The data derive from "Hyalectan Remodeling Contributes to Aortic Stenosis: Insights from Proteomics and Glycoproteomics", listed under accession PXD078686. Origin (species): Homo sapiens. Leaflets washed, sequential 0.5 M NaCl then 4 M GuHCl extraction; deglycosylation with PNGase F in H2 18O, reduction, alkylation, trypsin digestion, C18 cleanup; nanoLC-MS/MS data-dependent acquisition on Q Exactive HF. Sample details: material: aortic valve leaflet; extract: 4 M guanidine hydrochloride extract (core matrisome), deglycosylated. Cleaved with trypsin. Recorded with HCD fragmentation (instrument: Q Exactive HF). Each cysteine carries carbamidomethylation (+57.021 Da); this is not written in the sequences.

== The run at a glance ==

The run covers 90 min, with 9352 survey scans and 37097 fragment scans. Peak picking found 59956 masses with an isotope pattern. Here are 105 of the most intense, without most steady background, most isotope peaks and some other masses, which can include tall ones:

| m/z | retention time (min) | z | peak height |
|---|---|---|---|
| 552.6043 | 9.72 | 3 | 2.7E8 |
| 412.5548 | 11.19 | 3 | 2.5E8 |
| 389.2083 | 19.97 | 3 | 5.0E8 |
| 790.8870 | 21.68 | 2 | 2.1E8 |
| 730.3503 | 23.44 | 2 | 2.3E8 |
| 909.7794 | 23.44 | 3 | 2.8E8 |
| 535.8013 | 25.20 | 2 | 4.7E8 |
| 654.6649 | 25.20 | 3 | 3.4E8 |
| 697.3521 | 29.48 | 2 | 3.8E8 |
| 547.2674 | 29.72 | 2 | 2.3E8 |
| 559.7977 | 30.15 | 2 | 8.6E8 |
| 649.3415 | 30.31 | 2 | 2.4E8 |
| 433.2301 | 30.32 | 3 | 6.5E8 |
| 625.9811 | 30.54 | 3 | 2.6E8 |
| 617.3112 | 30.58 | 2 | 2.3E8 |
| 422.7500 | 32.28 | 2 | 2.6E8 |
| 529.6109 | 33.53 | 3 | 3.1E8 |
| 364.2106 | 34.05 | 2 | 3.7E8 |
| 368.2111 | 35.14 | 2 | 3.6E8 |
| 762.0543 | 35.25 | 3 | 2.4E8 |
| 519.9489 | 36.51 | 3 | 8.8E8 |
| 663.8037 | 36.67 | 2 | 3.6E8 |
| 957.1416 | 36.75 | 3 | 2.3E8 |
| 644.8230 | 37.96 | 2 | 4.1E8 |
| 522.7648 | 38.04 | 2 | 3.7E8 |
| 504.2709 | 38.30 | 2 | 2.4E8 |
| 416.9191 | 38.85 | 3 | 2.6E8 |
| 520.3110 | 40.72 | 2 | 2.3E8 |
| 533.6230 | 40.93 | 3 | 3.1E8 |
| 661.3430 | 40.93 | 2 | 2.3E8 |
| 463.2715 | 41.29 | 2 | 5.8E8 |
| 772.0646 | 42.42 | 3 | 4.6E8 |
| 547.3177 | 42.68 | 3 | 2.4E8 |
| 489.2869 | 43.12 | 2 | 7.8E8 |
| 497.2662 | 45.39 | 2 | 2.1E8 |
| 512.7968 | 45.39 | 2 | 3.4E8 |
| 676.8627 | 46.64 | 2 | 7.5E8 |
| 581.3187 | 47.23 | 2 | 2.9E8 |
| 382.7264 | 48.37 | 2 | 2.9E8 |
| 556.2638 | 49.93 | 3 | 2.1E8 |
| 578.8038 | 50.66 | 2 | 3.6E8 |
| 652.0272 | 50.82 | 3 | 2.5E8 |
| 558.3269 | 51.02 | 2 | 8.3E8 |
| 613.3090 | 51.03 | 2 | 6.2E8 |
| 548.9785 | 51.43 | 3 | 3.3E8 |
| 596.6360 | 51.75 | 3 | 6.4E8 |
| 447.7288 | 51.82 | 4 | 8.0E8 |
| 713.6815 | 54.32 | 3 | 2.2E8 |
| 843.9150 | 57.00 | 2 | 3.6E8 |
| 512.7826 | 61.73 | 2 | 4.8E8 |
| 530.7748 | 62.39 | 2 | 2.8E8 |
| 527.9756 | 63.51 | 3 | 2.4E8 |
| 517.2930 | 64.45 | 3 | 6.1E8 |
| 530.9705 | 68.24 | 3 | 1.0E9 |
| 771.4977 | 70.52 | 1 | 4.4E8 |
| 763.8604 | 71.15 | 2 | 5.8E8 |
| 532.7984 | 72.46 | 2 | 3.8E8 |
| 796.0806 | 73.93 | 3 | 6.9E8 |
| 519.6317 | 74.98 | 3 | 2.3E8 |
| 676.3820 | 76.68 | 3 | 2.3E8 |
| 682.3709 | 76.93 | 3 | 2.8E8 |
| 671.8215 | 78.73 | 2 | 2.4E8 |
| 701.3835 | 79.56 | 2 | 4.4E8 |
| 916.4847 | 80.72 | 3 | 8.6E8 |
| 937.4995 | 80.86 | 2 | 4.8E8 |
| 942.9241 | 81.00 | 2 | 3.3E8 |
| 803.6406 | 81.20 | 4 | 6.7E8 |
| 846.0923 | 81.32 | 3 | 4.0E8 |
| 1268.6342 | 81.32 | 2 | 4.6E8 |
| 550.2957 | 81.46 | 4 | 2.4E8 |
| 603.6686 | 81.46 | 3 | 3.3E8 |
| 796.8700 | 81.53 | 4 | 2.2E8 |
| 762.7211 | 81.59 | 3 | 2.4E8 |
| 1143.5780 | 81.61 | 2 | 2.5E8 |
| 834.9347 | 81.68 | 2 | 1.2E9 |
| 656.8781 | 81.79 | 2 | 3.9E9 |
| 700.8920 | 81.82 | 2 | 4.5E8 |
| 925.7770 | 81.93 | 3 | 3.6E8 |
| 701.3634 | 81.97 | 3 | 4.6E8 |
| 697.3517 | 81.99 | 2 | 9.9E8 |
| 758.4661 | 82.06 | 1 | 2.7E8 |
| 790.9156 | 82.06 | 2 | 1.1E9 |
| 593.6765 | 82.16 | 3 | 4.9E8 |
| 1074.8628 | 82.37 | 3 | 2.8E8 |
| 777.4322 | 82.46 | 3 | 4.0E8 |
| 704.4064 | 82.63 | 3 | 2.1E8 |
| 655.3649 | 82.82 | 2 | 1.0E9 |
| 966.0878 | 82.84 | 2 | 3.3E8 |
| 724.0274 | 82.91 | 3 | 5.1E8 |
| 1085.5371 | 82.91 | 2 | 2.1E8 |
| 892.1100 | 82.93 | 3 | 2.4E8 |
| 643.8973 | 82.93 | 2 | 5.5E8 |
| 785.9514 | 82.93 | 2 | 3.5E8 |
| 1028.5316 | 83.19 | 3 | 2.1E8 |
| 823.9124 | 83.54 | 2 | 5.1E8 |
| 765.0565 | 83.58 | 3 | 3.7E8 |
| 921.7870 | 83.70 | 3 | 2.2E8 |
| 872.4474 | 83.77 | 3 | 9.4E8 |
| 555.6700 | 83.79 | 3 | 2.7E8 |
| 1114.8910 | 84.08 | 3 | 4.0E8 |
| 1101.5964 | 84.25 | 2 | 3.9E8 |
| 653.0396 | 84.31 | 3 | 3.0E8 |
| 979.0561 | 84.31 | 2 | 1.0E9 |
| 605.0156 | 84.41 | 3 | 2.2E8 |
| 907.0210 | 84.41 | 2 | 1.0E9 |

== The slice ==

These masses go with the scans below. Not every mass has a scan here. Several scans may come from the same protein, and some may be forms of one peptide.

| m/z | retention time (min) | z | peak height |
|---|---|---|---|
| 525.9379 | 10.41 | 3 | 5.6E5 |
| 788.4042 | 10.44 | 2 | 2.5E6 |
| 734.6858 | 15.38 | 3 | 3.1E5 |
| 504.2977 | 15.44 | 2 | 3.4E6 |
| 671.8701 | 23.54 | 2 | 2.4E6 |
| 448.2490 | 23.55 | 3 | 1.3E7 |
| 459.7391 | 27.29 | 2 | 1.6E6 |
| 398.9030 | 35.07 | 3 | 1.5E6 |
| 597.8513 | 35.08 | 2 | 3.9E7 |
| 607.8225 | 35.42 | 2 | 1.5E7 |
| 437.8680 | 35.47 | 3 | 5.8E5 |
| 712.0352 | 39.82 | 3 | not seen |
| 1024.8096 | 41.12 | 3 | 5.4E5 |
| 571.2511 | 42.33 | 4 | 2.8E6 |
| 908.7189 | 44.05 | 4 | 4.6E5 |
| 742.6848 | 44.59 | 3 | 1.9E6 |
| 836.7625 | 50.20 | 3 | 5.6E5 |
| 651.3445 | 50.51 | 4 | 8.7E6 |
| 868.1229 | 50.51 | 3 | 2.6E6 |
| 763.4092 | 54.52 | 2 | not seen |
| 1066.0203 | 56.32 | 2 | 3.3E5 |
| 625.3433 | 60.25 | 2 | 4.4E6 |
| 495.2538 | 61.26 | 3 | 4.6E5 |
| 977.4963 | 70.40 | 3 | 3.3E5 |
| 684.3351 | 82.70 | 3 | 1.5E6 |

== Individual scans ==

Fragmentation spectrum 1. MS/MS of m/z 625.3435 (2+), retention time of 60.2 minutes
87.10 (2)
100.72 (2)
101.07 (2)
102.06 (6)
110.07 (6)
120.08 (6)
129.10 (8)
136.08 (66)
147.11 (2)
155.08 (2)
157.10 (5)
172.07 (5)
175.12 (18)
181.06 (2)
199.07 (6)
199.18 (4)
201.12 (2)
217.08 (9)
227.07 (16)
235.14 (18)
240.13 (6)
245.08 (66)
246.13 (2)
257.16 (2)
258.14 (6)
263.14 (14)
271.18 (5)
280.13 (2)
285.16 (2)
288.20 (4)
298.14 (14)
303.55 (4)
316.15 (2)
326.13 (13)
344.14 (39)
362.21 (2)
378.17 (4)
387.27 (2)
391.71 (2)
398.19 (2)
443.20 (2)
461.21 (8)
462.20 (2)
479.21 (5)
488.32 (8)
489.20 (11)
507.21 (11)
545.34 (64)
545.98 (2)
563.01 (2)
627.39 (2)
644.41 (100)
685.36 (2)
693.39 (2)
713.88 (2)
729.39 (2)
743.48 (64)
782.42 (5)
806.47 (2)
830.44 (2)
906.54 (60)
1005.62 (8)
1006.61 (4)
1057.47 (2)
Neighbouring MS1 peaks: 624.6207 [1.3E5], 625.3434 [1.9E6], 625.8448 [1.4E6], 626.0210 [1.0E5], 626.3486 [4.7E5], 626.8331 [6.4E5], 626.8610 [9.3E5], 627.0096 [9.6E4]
Explained peaks: 644.41 -> y6+ | 245.08 -> b2+ | 136.08 -> imm. Y | 545.34 -> y5+ | 743.48 -> y7+ | 906.54 -> y8+ | 344.14 -> b3+ | 235.14 -> VY-CO internal | 175.12 -> y1+ | 227.07 -> b2-H2O+ | 263.14 -> VY internal | 326.13 -> b3-H2O+ | 489.20 -> b4-H2O+ | 507.21 -> b4+ | 217.08 -> a2+ | 1005.62 -> y9+ | 488.32 -> y4+ | 129.10 -> VG-CO internal | 258.14 -> VGT internal | 240.13 -> VGT-H2O internal | 102.06 -> a1+ | 271.18 -> y2-NH3+ | 479.21 -> a4+ | 157.10 -> VG internal | 378.17 -> DVY internal | 288.20 -> y2+ | 362.21 -> VYV internal | 387.27 -> y3+ | 316.15 -> a3+ | 201.12 -> TV internal
Peptide call: EDVYVVGTVLR
Probability correct: 99%
Also possible: none found
From: C4b-binding protein alpha chain (C4BPA, P04003)

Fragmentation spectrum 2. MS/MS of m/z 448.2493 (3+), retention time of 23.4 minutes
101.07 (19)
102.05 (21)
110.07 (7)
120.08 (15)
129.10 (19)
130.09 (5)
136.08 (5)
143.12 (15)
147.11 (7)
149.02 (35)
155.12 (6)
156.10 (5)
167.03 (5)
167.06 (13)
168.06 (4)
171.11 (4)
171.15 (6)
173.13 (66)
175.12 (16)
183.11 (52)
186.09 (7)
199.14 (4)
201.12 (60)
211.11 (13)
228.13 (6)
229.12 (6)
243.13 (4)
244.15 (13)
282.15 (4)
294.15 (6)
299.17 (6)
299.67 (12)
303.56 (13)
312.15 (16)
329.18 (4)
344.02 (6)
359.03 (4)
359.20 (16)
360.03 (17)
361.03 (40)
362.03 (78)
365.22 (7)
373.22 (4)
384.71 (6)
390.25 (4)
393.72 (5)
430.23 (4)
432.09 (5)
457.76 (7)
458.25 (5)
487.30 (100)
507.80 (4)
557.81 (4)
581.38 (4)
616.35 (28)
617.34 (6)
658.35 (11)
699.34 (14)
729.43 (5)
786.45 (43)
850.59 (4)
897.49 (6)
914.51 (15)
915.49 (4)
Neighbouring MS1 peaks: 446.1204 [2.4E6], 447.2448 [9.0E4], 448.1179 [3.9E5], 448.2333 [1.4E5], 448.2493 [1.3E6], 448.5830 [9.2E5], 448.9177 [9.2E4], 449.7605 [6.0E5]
Explained peaks: 487.30 -> y4+ | 201.12 -> a2+ | 786.45 -> y7+ | 616.35 -> y5+ | 102.05 -> a1+ | 129.10 -> y1-H2O+ | 101.07 -> imm. Q | 312.15 -> b3-H2O+ | 914.51 -> y8+ | 244.15 -> y4++ | 211.11 -> b2-H2O+ | 299.67 -> y5-H2O++ | 457.76 -> y8++ | 365.22 -> y6++ | 147.11 -> y1+ | 299.17 -> QGL internal | 229.12 -> b2+ | 897.49 -> y8-NH3+ | 729.43 -> y6+ | 393.72 -> y7++ | 130.09 -> y1-NH3+ | 390.25 -> y3+ | 329.18 -> TVQ internal | 557.81 -> y10++ | 373.22 -> y3-NH3+
Peptide call: EVTVQGLEPSRK
Probability correct: 99%
Also possible: none found
From: Tenascin-X (TNXB, P22105)

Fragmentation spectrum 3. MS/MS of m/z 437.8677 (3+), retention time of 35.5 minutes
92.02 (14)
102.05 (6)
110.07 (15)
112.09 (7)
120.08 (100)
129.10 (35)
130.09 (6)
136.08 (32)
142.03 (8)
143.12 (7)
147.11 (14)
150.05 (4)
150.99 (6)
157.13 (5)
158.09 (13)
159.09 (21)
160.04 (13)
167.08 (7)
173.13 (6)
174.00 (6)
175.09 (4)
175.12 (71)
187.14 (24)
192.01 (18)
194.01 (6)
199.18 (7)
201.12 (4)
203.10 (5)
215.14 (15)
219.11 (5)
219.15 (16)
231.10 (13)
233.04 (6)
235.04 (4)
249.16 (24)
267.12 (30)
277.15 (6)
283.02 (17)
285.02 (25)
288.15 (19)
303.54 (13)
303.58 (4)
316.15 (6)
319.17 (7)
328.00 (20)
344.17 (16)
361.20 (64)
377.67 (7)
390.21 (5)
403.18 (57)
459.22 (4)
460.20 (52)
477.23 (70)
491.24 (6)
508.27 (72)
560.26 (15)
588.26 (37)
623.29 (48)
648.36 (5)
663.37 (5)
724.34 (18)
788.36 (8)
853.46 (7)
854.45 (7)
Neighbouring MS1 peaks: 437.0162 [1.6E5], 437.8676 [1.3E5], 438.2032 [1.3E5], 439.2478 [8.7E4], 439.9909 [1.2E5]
Explained peaks: 120.08 -> imm. F | 508.27 -> y3+ | 175.12 -> y1+ | 361.20 -> y2+ | 403.18 -> b3+ | 460.20 -> b4+ | 623.29 -> y4+ | 588.26 -> b5+ | 159.09 -> imm. W | 288.15 -> b2+ | 724.34 -> y5+ | 344.17 -> y2-NH3+ | 560.26 -> a5+ | 158.09 -> y1-NH3+ | 112.09 -> imm. R-NH3 | 491.24 -> y3-NH3+
Peptide call: RMDGQTDFWR
Probability correct: 99%
Also possible: none found
From: Tenascin-X (TNXB, P22105)

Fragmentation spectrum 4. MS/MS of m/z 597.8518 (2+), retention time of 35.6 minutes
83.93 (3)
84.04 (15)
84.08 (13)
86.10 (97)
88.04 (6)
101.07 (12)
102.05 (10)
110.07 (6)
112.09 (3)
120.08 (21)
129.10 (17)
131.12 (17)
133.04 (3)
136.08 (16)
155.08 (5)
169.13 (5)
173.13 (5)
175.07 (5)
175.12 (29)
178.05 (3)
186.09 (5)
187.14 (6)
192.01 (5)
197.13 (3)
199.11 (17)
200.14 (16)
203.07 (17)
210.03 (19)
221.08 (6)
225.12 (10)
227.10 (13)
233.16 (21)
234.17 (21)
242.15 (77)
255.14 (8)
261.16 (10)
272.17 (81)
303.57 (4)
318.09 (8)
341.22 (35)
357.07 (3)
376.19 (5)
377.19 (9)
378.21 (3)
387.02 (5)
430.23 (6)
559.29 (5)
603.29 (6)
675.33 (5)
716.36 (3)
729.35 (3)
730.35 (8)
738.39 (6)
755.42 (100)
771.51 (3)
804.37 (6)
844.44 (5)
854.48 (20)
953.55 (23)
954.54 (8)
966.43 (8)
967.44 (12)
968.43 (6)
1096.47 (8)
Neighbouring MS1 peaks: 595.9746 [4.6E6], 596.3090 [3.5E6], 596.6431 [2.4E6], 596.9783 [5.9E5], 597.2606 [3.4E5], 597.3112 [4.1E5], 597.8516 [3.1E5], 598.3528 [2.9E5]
Explained peaks: 755.42 -> y7+ | 86.10 -> imm. L/I | 242.15 -> b2+ | 341.22 -> b3+ | 175.12 -> y1+ | 953.55 -> y9+ | 854.48 -> y8+ | 84.04 -> imm. Q-NH3 | 101.07 -> imm. Q | 225.12 -> b2-NH3+ | 738.39 -> y7-NH3+ | 559.29 -> y5+ | 169.13 -> VP-CO internal | 186.09 -> AN internal | 112.09 -> imm. R-NH3 | 378.21 -> y7++ | 197.13 -> VP internal
Peptide call: LQVVPVAANQR
Probability correct: 99%
Also possible: none found
From: Tenascin-X (TNXB, P22105)

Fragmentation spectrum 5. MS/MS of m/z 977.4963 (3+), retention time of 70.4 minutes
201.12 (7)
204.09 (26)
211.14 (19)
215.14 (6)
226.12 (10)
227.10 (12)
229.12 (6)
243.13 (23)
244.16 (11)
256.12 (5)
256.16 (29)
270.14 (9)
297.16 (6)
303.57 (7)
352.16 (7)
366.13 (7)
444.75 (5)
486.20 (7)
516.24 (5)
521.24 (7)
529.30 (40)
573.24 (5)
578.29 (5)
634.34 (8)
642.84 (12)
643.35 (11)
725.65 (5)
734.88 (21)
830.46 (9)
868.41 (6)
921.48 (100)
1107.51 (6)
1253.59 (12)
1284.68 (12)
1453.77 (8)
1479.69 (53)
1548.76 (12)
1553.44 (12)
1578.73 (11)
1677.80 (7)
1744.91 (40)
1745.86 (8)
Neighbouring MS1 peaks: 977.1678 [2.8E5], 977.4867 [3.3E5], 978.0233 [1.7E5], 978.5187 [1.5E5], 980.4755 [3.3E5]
Explained peaks: 529.30 -> y5+ | 243.13 -> b2+ | 642.84 -> y12++ | 1284.68 -> y12+ | 244.16 -> y2+ | 830.46 -> y8+ | 634.34 -> y12-NH3++ | 215.14 -> a2+
Peptide call: LEIFTSPEMQPTTPAPQQTTSIPSTPK picked at isotope +3
Probability correct: 55%
Also possible: none found
From: Target of Nesh-SH3 (ABI3BP, Q7Z7G0), if the peptide is right

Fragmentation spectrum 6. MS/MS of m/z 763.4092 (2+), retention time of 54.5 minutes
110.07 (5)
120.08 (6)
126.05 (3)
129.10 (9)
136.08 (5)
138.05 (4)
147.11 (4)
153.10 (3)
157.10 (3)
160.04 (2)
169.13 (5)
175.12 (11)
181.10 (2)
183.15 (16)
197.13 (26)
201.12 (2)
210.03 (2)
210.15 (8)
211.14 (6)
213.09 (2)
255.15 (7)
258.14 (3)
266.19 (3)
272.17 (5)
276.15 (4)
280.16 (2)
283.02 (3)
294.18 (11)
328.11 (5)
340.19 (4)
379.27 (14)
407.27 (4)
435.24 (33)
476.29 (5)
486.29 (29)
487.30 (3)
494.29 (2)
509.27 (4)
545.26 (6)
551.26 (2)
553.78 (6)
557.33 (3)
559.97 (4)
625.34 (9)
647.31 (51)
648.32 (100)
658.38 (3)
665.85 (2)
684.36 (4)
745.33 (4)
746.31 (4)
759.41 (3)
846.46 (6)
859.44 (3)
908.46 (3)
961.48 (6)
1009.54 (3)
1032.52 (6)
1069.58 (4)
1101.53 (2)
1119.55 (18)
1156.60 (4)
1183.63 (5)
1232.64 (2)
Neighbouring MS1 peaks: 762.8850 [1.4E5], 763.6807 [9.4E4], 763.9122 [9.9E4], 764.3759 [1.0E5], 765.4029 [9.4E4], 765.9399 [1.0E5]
Explained peaks: 486.29 -> y4+ | 197.13 -> b2+ | 1119.55 -> y11+ | 379.27 -> a4+ | 294.18 -> b3+ | 129.10 -> y1-H2O+ | 961.48 -> y9+ | 1032.52 -> y10+ | 846.46 -> y8+ | 169.13 -> a2+ | 476.29 -> b5-H2O+ | 340.19 -> PLE internal | 276.15 -> y2+ | 407.27 -> b4+ | 147.11 -> y1+ | 557.33 -> y5+ | 658.38 -> y6+ | 759.41 -> y7+ | 266.19 -> a3+ | 258.14 -> y2-H2O+ | 494.29 -> b5+ | 1101.53 -> y11-H2O+ | 1232.64 -> y12+
Peptide call: [+26.0157]-LGPISADSTTAPLEK
Probability correct: 85%
Also possible: none found
From: Tenascin-X (TNXB, P22105)

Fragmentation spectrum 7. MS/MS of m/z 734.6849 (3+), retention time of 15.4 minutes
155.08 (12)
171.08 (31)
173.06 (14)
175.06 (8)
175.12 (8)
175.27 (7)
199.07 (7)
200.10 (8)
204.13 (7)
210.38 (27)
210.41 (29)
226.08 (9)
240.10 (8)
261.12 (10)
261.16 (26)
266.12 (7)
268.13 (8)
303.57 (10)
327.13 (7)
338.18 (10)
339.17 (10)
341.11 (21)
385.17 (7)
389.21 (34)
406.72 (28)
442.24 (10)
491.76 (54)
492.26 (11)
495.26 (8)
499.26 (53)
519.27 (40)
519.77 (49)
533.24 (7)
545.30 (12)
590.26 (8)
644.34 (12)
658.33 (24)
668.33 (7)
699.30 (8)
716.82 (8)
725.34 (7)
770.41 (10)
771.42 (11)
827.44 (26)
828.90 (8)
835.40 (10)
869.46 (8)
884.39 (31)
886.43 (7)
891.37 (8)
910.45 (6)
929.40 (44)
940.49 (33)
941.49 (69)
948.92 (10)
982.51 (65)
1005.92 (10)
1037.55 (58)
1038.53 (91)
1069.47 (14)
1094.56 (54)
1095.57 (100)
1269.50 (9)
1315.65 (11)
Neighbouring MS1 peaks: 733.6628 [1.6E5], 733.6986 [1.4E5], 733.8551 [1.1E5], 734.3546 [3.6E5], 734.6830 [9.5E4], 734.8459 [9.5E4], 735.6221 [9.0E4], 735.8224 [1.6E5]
Explained peaks: no ion series assigned
Peptide call: no peptide assigned

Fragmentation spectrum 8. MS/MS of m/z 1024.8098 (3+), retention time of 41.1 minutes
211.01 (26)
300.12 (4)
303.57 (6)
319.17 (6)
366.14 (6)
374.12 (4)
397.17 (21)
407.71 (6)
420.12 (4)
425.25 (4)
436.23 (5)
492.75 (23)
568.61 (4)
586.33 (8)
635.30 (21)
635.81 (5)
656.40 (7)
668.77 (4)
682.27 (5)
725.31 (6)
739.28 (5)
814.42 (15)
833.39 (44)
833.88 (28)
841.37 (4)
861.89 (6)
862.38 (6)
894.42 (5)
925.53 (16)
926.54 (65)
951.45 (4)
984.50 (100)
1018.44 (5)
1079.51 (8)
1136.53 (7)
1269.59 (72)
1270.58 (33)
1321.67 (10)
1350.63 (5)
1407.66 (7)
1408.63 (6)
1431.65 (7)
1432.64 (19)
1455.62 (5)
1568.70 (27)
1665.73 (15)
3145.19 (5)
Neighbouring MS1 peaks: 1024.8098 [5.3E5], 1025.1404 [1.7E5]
Explained peaks: 984.50 -> y10+ | 1269.59 -> y13+ | 833.39 -> y17++ | 1568.70 -> y16+ | 492.75 -> y10++ | 635.30 -> y13++ | 397.17 -> PP[+15.9949]GE internal | 814.42 -> y8+ | 1665.73 -> y17+ | 586.33 -> y6+ | 1079.51 -> b12+ | 1407.66 -> b16+ | 1136.53 -> b13+ | 407.71 -> y8++ | 861.89 -> y18++ | 319.17 -> y3+ | 1350.63 -> b15+ | 436.23 -> y9++ | 951.45 -> b10+ | 300.12 -> P[+15.9949]GE internal
Peptide call: GPQGLQGQQGGAGP[+15.9949]TGPP[+15.9949]GEP[+15.9949]GDP[+15.9949]GPMGPIGSR
Probability correct: 40%
Also possible: none found
From: Collagen alpha-2(V) chain (COL5A2, P05997), if the peptide is right

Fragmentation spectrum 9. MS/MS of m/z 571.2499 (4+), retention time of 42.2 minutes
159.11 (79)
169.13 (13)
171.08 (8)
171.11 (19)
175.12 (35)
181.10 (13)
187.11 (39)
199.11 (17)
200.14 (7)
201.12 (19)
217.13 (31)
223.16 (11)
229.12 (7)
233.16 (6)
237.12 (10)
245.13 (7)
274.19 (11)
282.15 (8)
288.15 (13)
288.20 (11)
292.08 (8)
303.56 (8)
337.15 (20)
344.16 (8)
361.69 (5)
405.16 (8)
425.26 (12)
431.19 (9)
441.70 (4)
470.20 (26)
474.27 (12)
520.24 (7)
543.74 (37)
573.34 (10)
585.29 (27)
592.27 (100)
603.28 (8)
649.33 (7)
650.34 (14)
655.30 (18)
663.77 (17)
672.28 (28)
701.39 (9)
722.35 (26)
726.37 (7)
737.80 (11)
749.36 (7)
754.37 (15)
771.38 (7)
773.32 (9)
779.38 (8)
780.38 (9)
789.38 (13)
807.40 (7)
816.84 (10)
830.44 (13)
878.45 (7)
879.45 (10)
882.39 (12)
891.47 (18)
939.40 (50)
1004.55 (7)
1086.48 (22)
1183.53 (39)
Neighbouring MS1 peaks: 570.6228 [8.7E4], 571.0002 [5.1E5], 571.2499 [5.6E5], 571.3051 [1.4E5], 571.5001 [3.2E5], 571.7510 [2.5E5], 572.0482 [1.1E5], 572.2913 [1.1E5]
Explained peaks: no ion series assigned
Peptide call: no confident match

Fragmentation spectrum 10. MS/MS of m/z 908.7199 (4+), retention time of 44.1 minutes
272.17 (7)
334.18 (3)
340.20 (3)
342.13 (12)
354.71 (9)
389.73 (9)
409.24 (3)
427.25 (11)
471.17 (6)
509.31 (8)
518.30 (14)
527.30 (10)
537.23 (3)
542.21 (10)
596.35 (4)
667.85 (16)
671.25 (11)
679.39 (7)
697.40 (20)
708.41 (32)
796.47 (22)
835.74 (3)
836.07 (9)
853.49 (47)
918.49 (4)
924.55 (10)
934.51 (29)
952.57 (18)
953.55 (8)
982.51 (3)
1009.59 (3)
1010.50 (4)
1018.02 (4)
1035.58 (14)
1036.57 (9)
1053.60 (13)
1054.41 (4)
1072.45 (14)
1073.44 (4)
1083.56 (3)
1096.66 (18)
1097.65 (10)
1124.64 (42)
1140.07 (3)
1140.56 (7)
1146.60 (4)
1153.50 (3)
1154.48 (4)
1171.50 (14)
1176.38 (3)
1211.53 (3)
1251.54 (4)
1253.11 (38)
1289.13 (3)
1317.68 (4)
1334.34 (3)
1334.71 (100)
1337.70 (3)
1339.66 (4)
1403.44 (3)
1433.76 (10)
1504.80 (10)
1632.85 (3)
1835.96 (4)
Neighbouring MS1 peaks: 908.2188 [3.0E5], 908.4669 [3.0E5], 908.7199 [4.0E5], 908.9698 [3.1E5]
Explained peaks: 1334.71 -> y12+ | 853.49 -> b9+ | 1124.64 -> b12+ | 1253.11 -> y23++ | 708.41 -> y6+ | 934.51 -> y8+ | 796.47 -> b8+ | 697.40 -> b7+ | 952.57 -> b10+ | 667.85 -> y12++ | 1035.58 -> b11-H2O+ | 518.30 -> b11-H2O++ | 1053.60 -> b11+ | 342.13 -> PED internal | 427.25 -> b9++ | 671.25 -> PEDEAE internal | 1433.76 -> y13+ | 1504.80 -> y14+ | 542.21 -> PEDEA internal | 527.30 -> b11++ | 354.71 -> y6++ | 836.07 -> y23+++ M+1 | 1036.57 -> b11-NH3+ | 389.73 -> b8-H2O++ | 509.31 -> b5+ | 679.39 -> b7-H2O+ | 272.17 -> y2+ | 1018.02 -> y19++ | 1339.66 -> b27-NH3++ | 1317.68 -> y12-NH3+ | 596.35 -> b6+ | 835.74 -> y23+++ | 340.20 -> b7-H2O++ | 1632.85 -> y15+ | 982.51 -> y18++ | 1289.13 -> b26-NH3++ | 1140.07 -> y21++
Peptide call: RVGPVSTVGVTAPEDEAETTQAVPTTTPEPPNKPR picked at isotope +3
Probability correct: 99%
Also possible: none found
From: Tenascin-X (TNXB, P22105)

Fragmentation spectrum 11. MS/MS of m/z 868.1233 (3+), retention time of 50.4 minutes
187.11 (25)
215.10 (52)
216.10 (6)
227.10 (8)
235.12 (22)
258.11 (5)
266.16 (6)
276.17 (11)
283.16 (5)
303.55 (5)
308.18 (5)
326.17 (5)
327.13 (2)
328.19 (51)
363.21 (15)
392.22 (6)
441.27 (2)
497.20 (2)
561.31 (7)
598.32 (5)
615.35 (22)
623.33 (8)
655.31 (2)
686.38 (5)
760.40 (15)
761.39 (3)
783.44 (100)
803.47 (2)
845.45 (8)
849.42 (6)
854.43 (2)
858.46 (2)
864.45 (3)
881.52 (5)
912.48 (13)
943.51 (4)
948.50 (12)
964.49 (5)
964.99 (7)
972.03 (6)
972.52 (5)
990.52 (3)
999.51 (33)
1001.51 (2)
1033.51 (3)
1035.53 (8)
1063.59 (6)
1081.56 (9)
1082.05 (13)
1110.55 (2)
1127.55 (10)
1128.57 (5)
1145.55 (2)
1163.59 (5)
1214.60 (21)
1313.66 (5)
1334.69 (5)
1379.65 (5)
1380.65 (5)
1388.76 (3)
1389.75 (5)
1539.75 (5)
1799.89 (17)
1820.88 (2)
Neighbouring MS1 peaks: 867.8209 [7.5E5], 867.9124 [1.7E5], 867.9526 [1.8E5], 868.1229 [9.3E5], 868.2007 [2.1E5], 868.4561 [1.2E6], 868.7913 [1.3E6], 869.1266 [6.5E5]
Explained peaks: 783.44 -> y7+ | 215.10 -> b2+ | 328.19 -> b3+ | 999.51 -> y9+ | 187.11 -> a2+ | 615.35 -> y5+ | 235.12 -> PH internal | 1214.60 -> y11+ | 1799.89 -> y16+ | 363.21 -> PHK internal | 912.48 -> y8+ | 276.17 -> y2+ | 1127.55 -> y10+ | 1081.56 -> y19++ | 227.10 -> PE internal | 623.33 -> PHKPY internal | 964.99 -> y17++ M+1 | 266.16 -> HK internal | 1063.59 -> b9+ | 392.22 -> y7++ | 326.17 -> PEV internal | 964.49 -> y17++ | 686.38 -> y6+ | 1313.66 -> y12+ | 1539.75 -> y14+ | 308.18 -> y5++ | 598.32 -> y5-NH3+ | 761.39 -> y14-H2O++ | 1388.76 -> b12+ | 1110.55 -> y10-NH3+ | 803.47 -> b7+ | 441.27 -> b4+
Peptide call: DVLLPHKPYPEVSQSEPAPLETR
Probability correct: 99%
Also possible: none found
From: Target of Nesh-SH3 (ABI3BP, Q7Z7G0)

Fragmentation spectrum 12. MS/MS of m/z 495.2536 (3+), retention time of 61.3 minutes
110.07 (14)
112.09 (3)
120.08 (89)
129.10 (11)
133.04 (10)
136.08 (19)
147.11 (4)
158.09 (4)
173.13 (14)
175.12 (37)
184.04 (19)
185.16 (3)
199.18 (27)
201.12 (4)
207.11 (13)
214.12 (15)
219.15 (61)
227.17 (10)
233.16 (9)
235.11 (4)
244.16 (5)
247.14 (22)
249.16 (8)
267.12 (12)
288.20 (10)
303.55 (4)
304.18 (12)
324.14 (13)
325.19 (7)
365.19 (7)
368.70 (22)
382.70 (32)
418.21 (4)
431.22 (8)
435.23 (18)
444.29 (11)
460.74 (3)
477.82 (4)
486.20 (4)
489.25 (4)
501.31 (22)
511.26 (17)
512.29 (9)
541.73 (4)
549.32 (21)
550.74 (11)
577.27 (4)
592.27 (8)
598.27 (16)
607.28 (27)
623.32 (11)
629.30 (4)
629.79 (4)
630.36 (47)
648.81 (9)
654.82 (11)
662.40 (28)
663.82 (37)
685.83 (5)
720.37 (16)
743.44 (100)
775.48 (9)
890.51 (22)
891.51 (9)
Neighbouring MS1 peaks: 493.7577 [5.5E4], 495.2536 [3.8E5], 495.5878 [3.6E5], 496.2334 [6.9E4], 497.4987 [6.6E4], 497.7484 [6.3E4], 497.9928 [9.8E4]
Explained peaks: 175.12 -> y1+ | 199.18 -> a2+ | 136.08 -> imm. Y | 435.23 -> y3+ | 720.37 -> y6+ | 623.32 -> y5+ | 227.17 -> b2+ | 685.83 -> y12++ | 418.21 -> y3-NH3+ | 629.30 -> y11++ | 158.09 -> y1-NH3+ | 489.25 -> parent-H2O+++ | 112.09 -> imm. R-NH3
Peptide call: ILISGLEPSTPYR with a calcium ion in place of two protons (+37.947 Da); the site is not settled
Probability correct: 70%
Also possible: none found
From: Tenascin-X (TNXB, P22105) (or a close relative), if the peptide is right

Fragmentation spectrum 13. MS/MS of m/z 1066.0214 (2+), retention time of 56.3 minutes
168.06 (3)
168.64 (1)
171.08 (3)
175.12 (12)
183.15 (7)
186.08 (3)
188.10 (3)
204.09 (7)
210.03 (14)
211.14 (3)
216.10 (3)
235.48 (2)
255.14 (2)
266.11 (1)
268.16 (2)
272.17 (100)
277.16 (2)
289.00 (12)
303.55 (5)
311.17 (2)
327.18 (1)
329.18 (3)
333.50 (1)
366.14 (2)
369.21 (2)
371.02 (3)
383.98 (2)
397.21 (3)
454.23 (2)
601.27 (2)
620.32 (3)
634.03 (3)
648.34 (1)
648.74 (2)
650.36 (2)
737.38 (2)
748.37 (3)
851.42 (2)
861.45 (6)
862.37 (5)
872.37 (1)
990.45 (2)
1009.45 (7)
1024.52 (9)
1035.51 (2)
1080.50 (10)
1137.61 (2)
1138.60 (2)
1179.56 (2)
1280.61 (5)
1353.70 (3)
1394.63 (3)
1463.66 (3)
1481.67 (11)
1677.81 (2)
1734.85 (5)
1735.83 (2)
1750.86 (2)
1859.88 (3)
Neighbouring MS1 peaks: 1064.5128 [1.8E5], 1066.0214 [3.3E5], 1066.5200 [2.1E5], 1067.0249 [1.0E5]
Explained peaks: 272.17 -> y2+ | 175.12 -> y1+ | 1481.67 -> y14+ | 1080.50 -> y10+ | 183.15 -> a2+ | 1009.45 -> y9+ | 1280.61 -> y12+ | 1734.85 -> y17+ | 1394.63 -> y13+ | 211.14 -> b2+ | 397.21 -> b4+ | 188.10 -> NT-CO internal | 1463.66 -> y14-H2O+ | 216.10 -> NT internal | 1859.88 -> b19+ | 1179.56 -> y11+ | 454.23 -> b5+ | 268.16 -> b3+ | 1677.81 -> y16+ | 650.36 -> b7+ | 369.21 -> a4+ | 851.42 -> b9+ | 737.38 -> b8+ | 255.14 -> y2-NH3+
Peptide call: PLGEGPVSNTVAFSTESADPR
Probability correct: 99%
Also possible: none found
From: Target of Nesh-SH3 (ABI3BP, Q7Z7G0)

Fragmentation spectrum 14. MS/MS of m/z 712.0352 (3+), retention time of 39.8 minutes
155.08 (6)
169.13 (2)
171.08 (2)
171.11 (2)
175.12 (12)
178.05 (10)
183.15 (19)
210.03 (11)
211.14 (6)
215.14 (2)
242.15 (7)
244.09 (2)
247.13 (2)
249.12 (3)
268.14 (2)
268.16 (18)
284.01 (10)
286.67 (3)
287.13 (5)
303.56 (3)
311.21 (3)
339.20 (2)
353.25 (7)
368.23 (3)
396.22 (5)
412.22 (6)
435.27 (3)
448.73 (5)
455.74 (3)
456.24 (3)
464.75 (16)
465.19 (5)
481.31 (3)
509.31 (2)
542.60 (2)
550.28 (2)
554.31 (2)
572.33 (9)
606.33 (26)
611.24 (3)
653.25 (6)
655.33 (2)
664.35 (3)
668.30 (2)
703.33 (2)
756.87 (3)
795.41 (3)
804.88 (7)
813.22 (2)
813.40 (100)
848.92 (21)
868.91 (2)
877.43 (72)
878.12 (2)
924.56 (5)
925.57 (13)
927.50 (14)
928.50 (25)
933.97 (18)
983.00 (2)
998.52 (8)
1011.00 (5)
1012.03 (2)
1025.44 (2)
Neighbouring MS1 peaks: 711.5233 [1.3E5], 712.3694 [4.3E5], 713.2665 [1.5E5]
Explained peaks: 813.40 -> y16++ | 877.43 -> y18++ | 606.33 -> y12++ | 848.92 -> y17++ | 183.15 -> PL-CO internal | 933.97 -> y19++ | 268.16 -> b3+ | 175.12 -> y1+ | 998.52 -> y10+ | 804.88 -> y16-NH3++ | 242.15 -> LGA internal | 155.08 -> GP internal | 211.14 -> PL internal | 1011.00 -> y21++ | 756.87 -> y15++ | 481.31 -> a6+ | 868.91 -> y18-NH3++ | 509.31 -> b6+ | 655.33 -> y13-NH3++ | 171.08 -> P[+15.9949]G internal | 339.20 -> PLGA internal | 171.11 -> b2+
Peptide call: LGPLGAP[+15.9949]GEDGRP[+15.9949]GP[+15.9949]P[+15.9949]GSIGIR
Probability correct: 40%
Also possible: none found
From: Collagen alpha-2(V) chain (COL5A2, P05997), if the peptide is right

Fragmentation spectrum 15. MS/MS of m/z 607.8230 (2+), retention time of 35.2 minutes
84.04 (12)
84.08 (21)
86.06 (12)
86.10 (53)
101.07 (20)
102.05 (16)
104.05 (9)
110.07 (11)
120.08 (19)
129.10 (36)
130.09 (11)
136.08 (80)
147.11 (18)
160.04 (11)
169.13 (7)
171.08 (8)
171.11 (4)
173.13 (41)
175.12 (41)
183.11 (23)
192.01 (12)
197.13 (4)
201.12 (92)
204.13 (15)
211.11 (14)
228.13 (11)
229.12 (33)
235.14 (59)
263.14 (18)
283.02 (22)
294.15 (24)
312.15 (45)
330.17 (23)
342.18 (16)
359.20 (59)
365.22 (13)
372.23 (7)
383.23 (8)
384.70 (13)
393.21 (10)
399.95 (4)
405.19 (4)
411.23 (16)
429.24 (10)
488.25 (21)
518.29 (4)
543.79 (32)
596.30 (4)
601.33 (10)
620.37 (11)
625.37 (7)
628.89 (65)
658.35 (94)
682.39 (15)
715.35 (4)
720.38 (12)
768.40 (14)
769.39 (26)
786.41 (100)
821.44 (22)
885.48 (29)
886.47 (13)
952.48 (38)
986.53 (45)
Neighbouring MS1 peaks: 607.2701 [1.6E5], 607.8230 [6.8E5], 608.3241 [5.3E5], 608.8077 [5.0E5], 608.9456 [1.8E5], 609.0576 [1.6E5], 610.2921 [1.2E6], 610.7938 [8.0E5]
Against scan 2, the neutral mass is about 128.09 Da lighter. Recurring here: that scan's b2+. Shifted by that mass: scan 2's y4+ to 359.20 (y3+ here), y5+ to 488.25 (y4+ here), y6+ to 601.33 (y5+ here), y7+ to 658.35 (y6+ here), y8+ to 786.41 (y7+ here).
Explained peaks: 786.41 -> y7+ | 658.35 -> y6+ | 201.12 -> a2+ | 359.20 -> y3+ | 86.10 -> imm. L/I | 312.15 -> b3-H2O+ | 986.53 -> y9+ | 175.12 -> y1+ | 229.12 -> b2+ | 885.48 -> y8+ | 769.39 -> y7-NH3+ | 330.17 -> b3+ | 488.25 -> y4+ | 101.07 -> imm. Q | 342.18 -> y3-NH3+ | 411.23 -> b4-H2O+ | 102.05 -> a1+ | 768.40 -> y7-H2O+ | 211.11 -> b2-H2O+ | 384.70 -> y7-H2O++ | 84.04 -> imm. E-H2O | 228.13 -> VQ internal | 601.33 -> y5+ | 171.11 -> GL internal | 596.30 -> b6-H2O+
Peptide call: EVTVQGLEPSR
Probability correct: 99%
Also possible: none found
From: Tenascin-X (TNXB, P22105)

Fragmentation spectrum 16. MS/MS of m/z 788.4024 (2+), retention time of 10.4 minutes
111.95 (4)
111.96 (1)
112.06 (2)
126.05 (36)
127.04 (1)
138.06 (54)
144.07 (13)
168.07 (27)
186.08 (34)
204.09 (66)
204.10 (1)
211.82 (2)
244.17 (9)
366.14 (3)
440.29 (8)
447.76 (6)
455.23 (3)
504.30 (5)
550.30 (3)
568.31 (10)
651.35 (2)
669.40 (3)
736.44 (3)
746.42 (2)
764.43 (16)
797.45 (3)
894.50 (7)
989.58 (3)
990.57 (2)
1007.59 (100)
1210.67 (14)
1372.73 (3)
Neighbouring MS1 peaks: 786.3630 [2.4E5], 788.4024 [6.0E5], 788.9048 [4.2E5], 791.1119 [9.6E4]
Explained peaks: 1007.59 -> Y0+ | 204.09 -> HexNAc | 138.06 -> HexNAc fragment | 186.08 -> HexNAc-H2O | 168.07 -> HexNAc-2H2O | 764.43 -> b7+ | 1210.67 -> Y1+ | 144.07 -> HexNAc fragment | 568.31 -> b5+ | 244.17 -> y2+ | 440.29 -> y4+ | 894.50 -> y8+ | 447.76 -> y8++ | 504.30 -> Y0++ | 669.40 -> y6+ | 455.23 -> PQTQ internal | 797.45 -> y7+ | 736.44 -> a7+ | 550.30 -> b5-H2O+ | 366.14 -> HexHexNAc | 651.35 -> PQTQPV internal | 746.42 -> b7-H2O+
Peptide call: IPQT[+568.2116]QPVPK
Probability correct: 90%
Also possible: none found
From: Target of Nesh-SH3 (ABI3BP, Q7Z7G0)

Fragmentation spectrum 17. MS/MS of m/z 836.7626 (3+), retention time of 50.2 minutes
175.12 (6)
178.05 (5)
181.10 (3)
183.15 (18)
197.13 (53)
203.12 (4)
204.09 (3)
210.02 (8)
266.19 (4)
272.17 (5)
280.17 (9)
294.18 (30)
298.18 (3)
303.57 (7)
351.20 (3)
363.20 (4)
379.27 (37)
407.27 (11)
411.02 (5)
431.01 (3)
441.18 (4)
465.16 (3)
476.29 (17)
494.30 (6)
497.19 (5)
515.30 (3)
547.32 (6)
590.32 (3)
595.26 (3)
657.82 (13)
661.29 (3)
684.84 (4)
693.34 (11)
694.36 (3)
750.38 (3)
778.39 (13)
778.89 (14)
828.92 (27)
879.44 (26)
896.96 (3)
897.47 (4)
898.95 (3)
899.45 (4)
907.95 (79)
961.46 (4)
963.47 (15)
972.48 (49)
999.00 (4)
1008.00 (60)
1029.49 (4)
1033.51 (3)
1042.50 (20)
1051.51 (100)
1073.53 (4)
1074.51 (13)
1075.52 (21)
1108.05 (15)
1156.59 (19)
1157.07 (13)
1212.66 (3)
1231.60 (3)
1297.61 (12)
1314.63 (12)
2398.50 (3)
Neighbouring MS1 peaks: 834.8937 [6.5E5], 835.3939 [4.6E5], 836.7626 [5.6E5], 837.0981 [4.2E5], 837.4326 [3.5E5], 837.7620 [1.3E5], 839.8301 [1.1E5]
Explained peaks: 1051.51 -> y21++ | 907.95 -> y18++ | 1008.00 -> y20++ | 197.13 -> b2+ | 972.48 -> y19++ | 379.27 -> a4+ | 294.18 -> b3+ | 828.92 -> y16++ | 879.44 -> y17++ | 1042.50 -> y21-H2O++ | 1156.59 -> y23++ | 476.29 -> b5-H2O+ | 963.47 -> y19-H2O++ | 1108.05 -> y22++ | 778.89 -> y15++ M+1 | 657.82 -> y12++ | 778.39 -> y15++ | 1314.63 -> y12+ | 1297.61 -> y12-NH3+ | 693.34 -> y13++ | 407.27 -> b4+ | 280.17 -> PLS-H2O internal | 494.30 -> b5+ | 175.12 -> y1+ | 547.32 -> b6-H2O+ | 272.17 -> y2+ | 266.19 -> a3+ | 899.45 -> y18-H2O++ M+1 | 999.00 -> y20-H2O++ | 961.46 -> y8+ | 515.30 -> y4+ | 898.95 -> y18-H2O++ | 298.18 -> PLS internal
Peptide call: [+26.0157]-LGPLSAEGTTGLAPAGQTSEESRPR
Probability correct: 90%
Also possible: none found
From: Tenascin-X (TNXB, P22105) (or a close relative)

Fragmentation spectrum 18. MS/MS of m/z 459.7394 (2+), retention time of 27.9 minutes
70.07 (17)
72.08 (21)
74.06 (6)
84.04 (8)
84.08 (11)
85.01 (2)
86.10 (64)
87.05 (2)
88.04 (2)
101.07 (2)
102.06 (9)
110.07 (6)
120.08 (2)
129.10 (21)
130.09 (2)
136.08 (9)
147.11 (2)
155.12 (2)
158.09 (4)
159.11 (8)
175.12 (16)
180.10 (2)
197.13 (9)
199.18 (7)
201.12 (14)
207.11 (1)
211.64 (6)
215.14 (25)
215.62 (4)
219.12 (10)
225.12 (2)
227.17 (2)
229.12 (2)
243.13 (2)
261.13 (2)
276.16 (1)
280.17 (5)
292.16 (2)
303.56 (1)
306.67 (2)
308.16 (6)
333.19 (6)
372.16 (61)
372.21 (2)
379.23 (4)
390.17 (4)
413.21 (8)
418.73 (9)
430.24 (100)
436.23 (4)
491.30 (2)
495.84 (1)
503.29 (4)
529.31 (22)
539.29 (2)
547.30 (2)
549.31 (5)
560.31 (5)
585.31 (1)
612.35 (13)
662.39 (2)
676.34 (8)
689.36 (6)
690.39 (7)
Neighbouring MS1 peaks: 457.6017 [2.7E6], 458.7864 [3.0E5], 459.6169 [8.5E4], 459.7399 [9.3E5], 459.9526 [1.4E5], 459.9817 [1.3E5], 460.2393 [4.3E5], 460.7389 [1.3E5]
Explained peaks: 430.24 -> y4+ | 86.10 -> imm. L/I | 372.16 -> b3-H2O+ | 215.14 -> a2+ | 529.31 -> y5+ | 72.08 -> imm. V | 70.07 -> imm. P | 175.12 -> y1+ | 612.35 -> y6-CH4SO+ | 197.13 -> VP internal | 102.06 -> a1+ | 84.04 -> imm. E-H2O | 676.34 -> y6+ | 413.21 -> y4-NH3+ | 74.06 -> imm. T | 333.19 -> y3+ | 215.62 -> y4++ | 390.17 -> b3+ | 158.09 -> y1-NH3+ | 225.12 -> b2-H2O+ | 243.13 -> b2+ | 261.13 -> LM[+15.9949] internal | 276.16 -> y2+ | 207.11 -> y4-NH3++
Peptide call: ELM[+15.9949]VPGTR
Probability correct: 99%
Also possible: none found
From: Tenascin-X (TNXB, P22105) (or a close relative)

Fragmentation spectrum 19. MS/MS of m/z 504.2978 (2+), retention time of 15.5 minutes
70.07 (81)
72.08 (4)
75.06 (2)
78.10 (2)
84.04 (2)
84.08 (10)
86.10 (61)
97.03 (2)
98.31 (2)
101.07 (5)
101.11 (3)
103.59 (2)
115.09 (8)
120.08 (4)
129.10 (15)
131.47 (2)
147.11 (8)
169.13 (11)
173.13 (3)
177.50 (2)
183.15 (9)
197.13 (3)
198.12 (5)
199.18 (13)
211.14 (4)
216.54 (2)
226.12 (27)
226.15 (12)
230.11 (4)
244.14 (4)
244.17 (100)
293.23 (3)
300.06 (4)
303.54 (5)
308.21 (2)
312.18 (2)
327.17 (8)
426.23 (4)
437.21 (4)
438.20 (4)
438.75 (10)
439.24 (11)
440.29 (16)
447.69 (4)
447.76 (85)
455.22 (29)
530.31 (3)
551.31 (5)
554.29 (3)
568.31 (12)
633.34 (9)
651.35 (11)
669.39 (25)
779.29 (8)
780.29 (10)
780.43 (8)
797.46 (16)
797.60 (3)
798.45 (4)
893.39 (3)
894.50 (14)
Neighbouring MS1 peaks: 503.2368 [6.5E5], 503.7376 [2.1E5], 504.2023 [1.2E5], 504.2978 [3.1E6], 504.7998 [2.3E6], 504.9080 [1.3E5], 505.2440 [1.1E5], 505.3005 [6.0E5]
Explained peaks: 244.17 -> y2+ | 447.76 -> y8++ | 70.07 -> imm. P | 86.10 -> imm. L/I | 455.22 -> PQTQ internal | 226.12 -> PQ internal | 669.39 -> y6+ | 440.29 -> y4+ | 797.46 -> y7+ | 129.10 -> y1-H2O+ | 894.50 -> y8+ | 226.15 -> y2-H2O+ | 568.31 -> b5+ | 439.24 -> y8-NH3++ | 169.13 -> PV-CO internal | 651.35 -> PQTQPV internal | 84.08 -> imm. K-NH3 | 438.75 -> y8-H2O++ | 183.15 -> a2+ | 780.43 -> y7-NH3+ | 147.11 -> y1+ | 327.17 -> PQT internal | 198.12 -> PQ-CO internal | 551.31 -> y5-NH3+ | 101.07 -> imm. Q | 230.11 -> QT internal | 72.08 -> imm. V | 426.23 -> TQPV internal | 211.14 -> b2+ | 197.13 -> PV internal | 101.11 -> imm. K | 84.04 -> imm. Q-NH3
Peptide call: IPQTQPVPK
Probability correct: 99%
Also possible: none found
From: Target of Nesh-SH3 (ABI3BP, Q7Z7G0)

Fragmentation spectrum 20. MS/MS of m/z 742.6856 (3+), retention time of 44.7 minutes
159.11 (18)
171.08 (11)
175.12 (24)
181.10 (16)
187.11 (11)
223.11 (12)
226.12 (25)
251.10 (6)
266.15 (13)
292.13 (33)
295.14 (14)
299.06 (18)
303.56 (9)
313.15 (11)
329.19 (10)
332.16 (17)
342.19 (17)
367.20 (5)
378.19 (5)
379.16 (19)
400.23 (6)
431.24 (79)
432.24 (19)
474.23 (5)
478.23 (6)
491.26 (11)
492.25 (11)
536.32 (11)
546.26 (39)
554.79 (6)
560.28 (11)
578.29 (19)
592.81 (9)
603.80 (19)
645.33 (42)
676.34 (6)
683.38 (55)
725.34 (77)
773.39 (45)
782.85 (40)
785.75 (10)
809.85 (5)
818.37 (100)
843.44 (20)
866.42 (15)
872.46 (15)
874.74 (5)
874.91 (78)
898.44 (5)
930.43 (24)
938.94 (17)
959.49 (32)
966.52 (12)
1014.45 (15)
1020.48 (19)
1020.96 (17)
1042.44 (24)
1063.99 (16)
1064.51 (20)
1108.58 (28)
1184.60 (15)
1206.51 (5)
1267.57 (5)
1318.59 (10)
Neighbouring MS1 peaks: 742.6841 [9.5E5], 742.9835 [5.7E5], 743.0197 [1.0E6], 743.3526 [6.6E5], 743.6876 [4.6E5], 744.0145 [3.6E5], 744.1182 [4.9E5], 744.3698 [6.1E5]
Explained peaks: 818.37 -> y16++ | 431.24 -> y4+ | 874.91 -> y17++ | 725.34 -> y14++ | 773.39 -> y7+ | 645.33 -> y6+ | 782.85 -> y15++ | 546.26 -> y5+ | 292.13 -> YQ internal | 959.49 -> y9+ | 226.12 -> PQ internal | 1042.44 -> b10+ | 930.43 -> y18-NH3++ | 175.12 -> y1+ | 1020.48 -> y19++ | 379.16 -> SYQ internal | 159.11 -> a2+ | 938.94 -> y18++ | 332.16 -> b3-H2O+ | 1063.99 -> y20++ | 872.46 -> y8+ | 1014.45 -> a10+ | 1184.60 -> y11+ | 295.14 -> PQS-H2O internal | 223.11 -> SY-CO internal | 313.15 -> PQS internal | 187.11 -> b2+ | 492.25 -> SYQL internal | 1318.59 -> y12-NH3+ | 592.81 -> y11++ | 478.23 -> b4+ | 251.10 -> SY internal | 1267.57 -> b12+ | 809.85 -> y16-NH3++ | 378.19 -> y7-H2O++
Peptide call: VSYQLADGGEPQSVQVDGQAR with a sodium ion in place of a proton (+21.982 Da) (unlocalised)
Probability correct: 90%
Also possible: none found
From: Tenascin-X (TNXB, P22105)

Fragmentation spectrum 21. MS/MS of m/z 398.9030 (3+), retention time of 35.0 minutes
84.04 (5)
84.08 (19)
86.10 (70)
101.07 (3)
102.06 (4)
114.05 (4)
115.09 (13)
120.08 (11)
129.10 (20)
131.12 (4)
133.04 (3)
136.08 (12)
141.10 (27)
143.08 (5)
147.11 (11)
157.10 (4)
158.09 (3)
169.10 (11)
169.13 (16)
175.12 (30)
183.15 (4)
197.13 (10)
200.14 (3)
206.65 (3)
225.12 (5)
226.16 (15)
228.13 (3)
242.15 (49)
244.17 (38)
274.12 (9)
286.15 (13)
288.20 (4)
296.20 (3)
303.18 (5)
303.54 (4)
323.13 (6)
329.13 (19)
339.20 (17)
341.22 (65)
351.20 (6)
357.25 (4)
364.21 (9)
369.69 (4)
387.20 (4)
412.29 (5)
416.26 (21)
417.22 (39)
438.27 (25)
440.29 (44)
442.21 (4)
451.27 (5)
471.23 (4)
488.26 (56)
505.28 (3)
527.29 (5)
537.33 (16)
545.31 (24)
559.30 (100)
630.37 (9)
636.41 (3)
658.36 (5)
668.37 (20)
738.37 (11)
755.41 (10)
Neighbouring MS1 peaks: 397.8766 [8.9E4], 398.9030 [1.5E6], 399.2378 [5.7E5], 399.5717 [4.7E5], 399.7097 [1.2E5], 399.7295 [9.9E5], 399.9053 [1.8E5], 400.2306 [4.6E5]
Same neutral mass as scan 4, at another charge. The peaks in common include scan 4's b2+, b3+, y1+, y5+ and y7+.
Explained peaks: 559.30 -> y5+ | 86.10 -> imm. L/I | 341.22 -> b3+ | 488.26 -> y4+ | 242.15 -> b2+ | 440.29 -> b4+ | 417.22 -> y3+ | 175.12 -> y1+ | 339.20 -> PVAA internal | 537.33 -> b5+ | 169.13 -> VP-CO internal | 115.09 -> AA-CO internal | 286.15 -> y2-NH3+ | 755.41 -> y7+ | 197.13 -> VP internal | 658.36 -> y6+ | 143.08 -> AA internal | 303.18 -> y2+ | 412.29 -> a4+ | 84.04 -> imm. Q-NH3 | 225.12 -> b2-NH3+ | 471.23 -> y4-NH3+ | 228.13 -> QV internal | 296.20 -> VVP internal | 158.09 -> y1-NH3+ | 200.14 -> QV-CO internal | 101.07 -> imm. Q | 636.41 -> b6+
Peptide call: LQVVPVAANQR
Probability correct: 99%
Also possible: none found
From: Tenascin-X (TNXB, P22105)

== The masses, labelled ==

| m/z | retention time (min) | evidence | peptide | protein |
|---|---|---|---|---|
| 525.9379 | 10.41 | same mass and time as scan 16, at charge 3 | IPQT[+568.2116]QPVPK | ABI3BP |
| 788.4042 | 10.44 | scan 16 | IPQT[+568.2116]QPVPK | ABI3BP |
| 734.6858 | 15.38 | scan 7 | unassigned | - |
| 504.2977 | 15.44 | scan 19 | IPQTQPVPK | ABI3BP |
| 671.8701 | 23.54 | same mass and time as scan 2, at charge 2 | EVTVQGLEPSRK | TNXB |
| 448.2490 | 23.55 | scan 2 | EVTVQGLEPSRK | TNXB |
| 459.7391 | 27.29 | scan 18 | ELM[+15.9949]VPGTR | TNXB (or a close relative) |
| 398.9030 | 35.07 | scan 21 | LQVVPVAANQR | TNXB |
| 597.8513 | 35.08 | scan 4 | LQVVPVAANQR | TNXB |
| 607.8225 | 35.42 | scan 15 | EVTVQGLEPSR | TNXB |
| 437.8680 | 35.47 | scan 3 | RMDGQTDFWR | TNXB |
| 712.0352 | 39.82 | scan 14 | LGPLGAP[+15.9949]GEDGRP[+15.9949]GP[+15.9949]P[+15.9949]GSIGIR (only a guess) | COL5A2, if the peptide is right |
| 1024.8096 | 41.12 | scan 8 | GPQGLQGQQGGAGP[+15.9949]TGPP[+15.9949]GEP[+15.9949]GDP[+15.9949]GPMGPIGSR (only a guess) | COL5A2, if the peptide is right |
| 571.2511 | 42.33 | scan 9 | unassigned | - |
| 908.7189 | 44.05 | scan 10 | RVGPVSTVGVTAPEDEAETTQAVPTTTPEPPNKPR picked at isotope +3 | TNXB |
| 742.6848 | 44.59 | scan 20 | VSYQLADGGEPQSVQVDGQAR plus a sodium ion in place of a proton (+21.982 Da), site not determined | TNXB |
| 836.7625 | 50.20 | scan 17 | [+26.0157]-LGPLSAEGTTGLAPAGQTSEESRPR | TNXB (or a close relative) |
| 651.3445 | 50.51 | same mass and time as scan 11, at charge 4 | DVLLPHKPYPEVSQSEPAPLETR | ABI3BP |
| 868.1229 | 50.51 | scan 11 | DVLLPHKPYPEVSQSEPAPLETR | ABI3BP |
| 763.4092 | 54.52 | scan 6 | [+26.0157]-LGPISADSTTAPLEK | TNXB |
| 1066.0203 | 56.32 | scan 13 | PLGEGPVSNTVAFSTESADPR | ABI3BP |
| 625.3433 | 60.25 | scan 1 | EDVYVVGTVLR | C4BPA |
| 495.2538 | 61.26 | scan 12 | ILISGLEPSTPYR with a calcium ion in place of two protons (+37.947 Da) (unlocalised) (uncertain) | TNXB (or a close relative), if the peptide is right |
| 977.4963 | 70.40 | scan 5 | LEIFTSPEMQPTTPAPQQTTSIPSTPK picked at isotope +3 (uncertain) | ABI3BP, if the peptide is right |
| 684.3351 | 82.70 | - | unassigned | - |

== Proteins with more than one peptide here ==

- Scans 2, 3, 4, 6, 10, 15, 17, 18, 20 and 21: 9 peptides of Tenascin-X (TNXB, P22105). These scans cover residues 2812-2846, 3396-3418, 3432-3446, 3633-3657, 3708-3715, 3788-3808 and 4075-4084 of its 4244 residues. 2 of the peptides could also come from a close relative. Scan 12 may belong here too.
- Scans 11, 13, 16 and 19: 3 peptides of Target of Nesh-SH3 (ABI3BP, Q7Z7G0). These scans cover residues 545-553, 579-601 and 909-929 of its 1068 residues. Scan 5 may belong here too.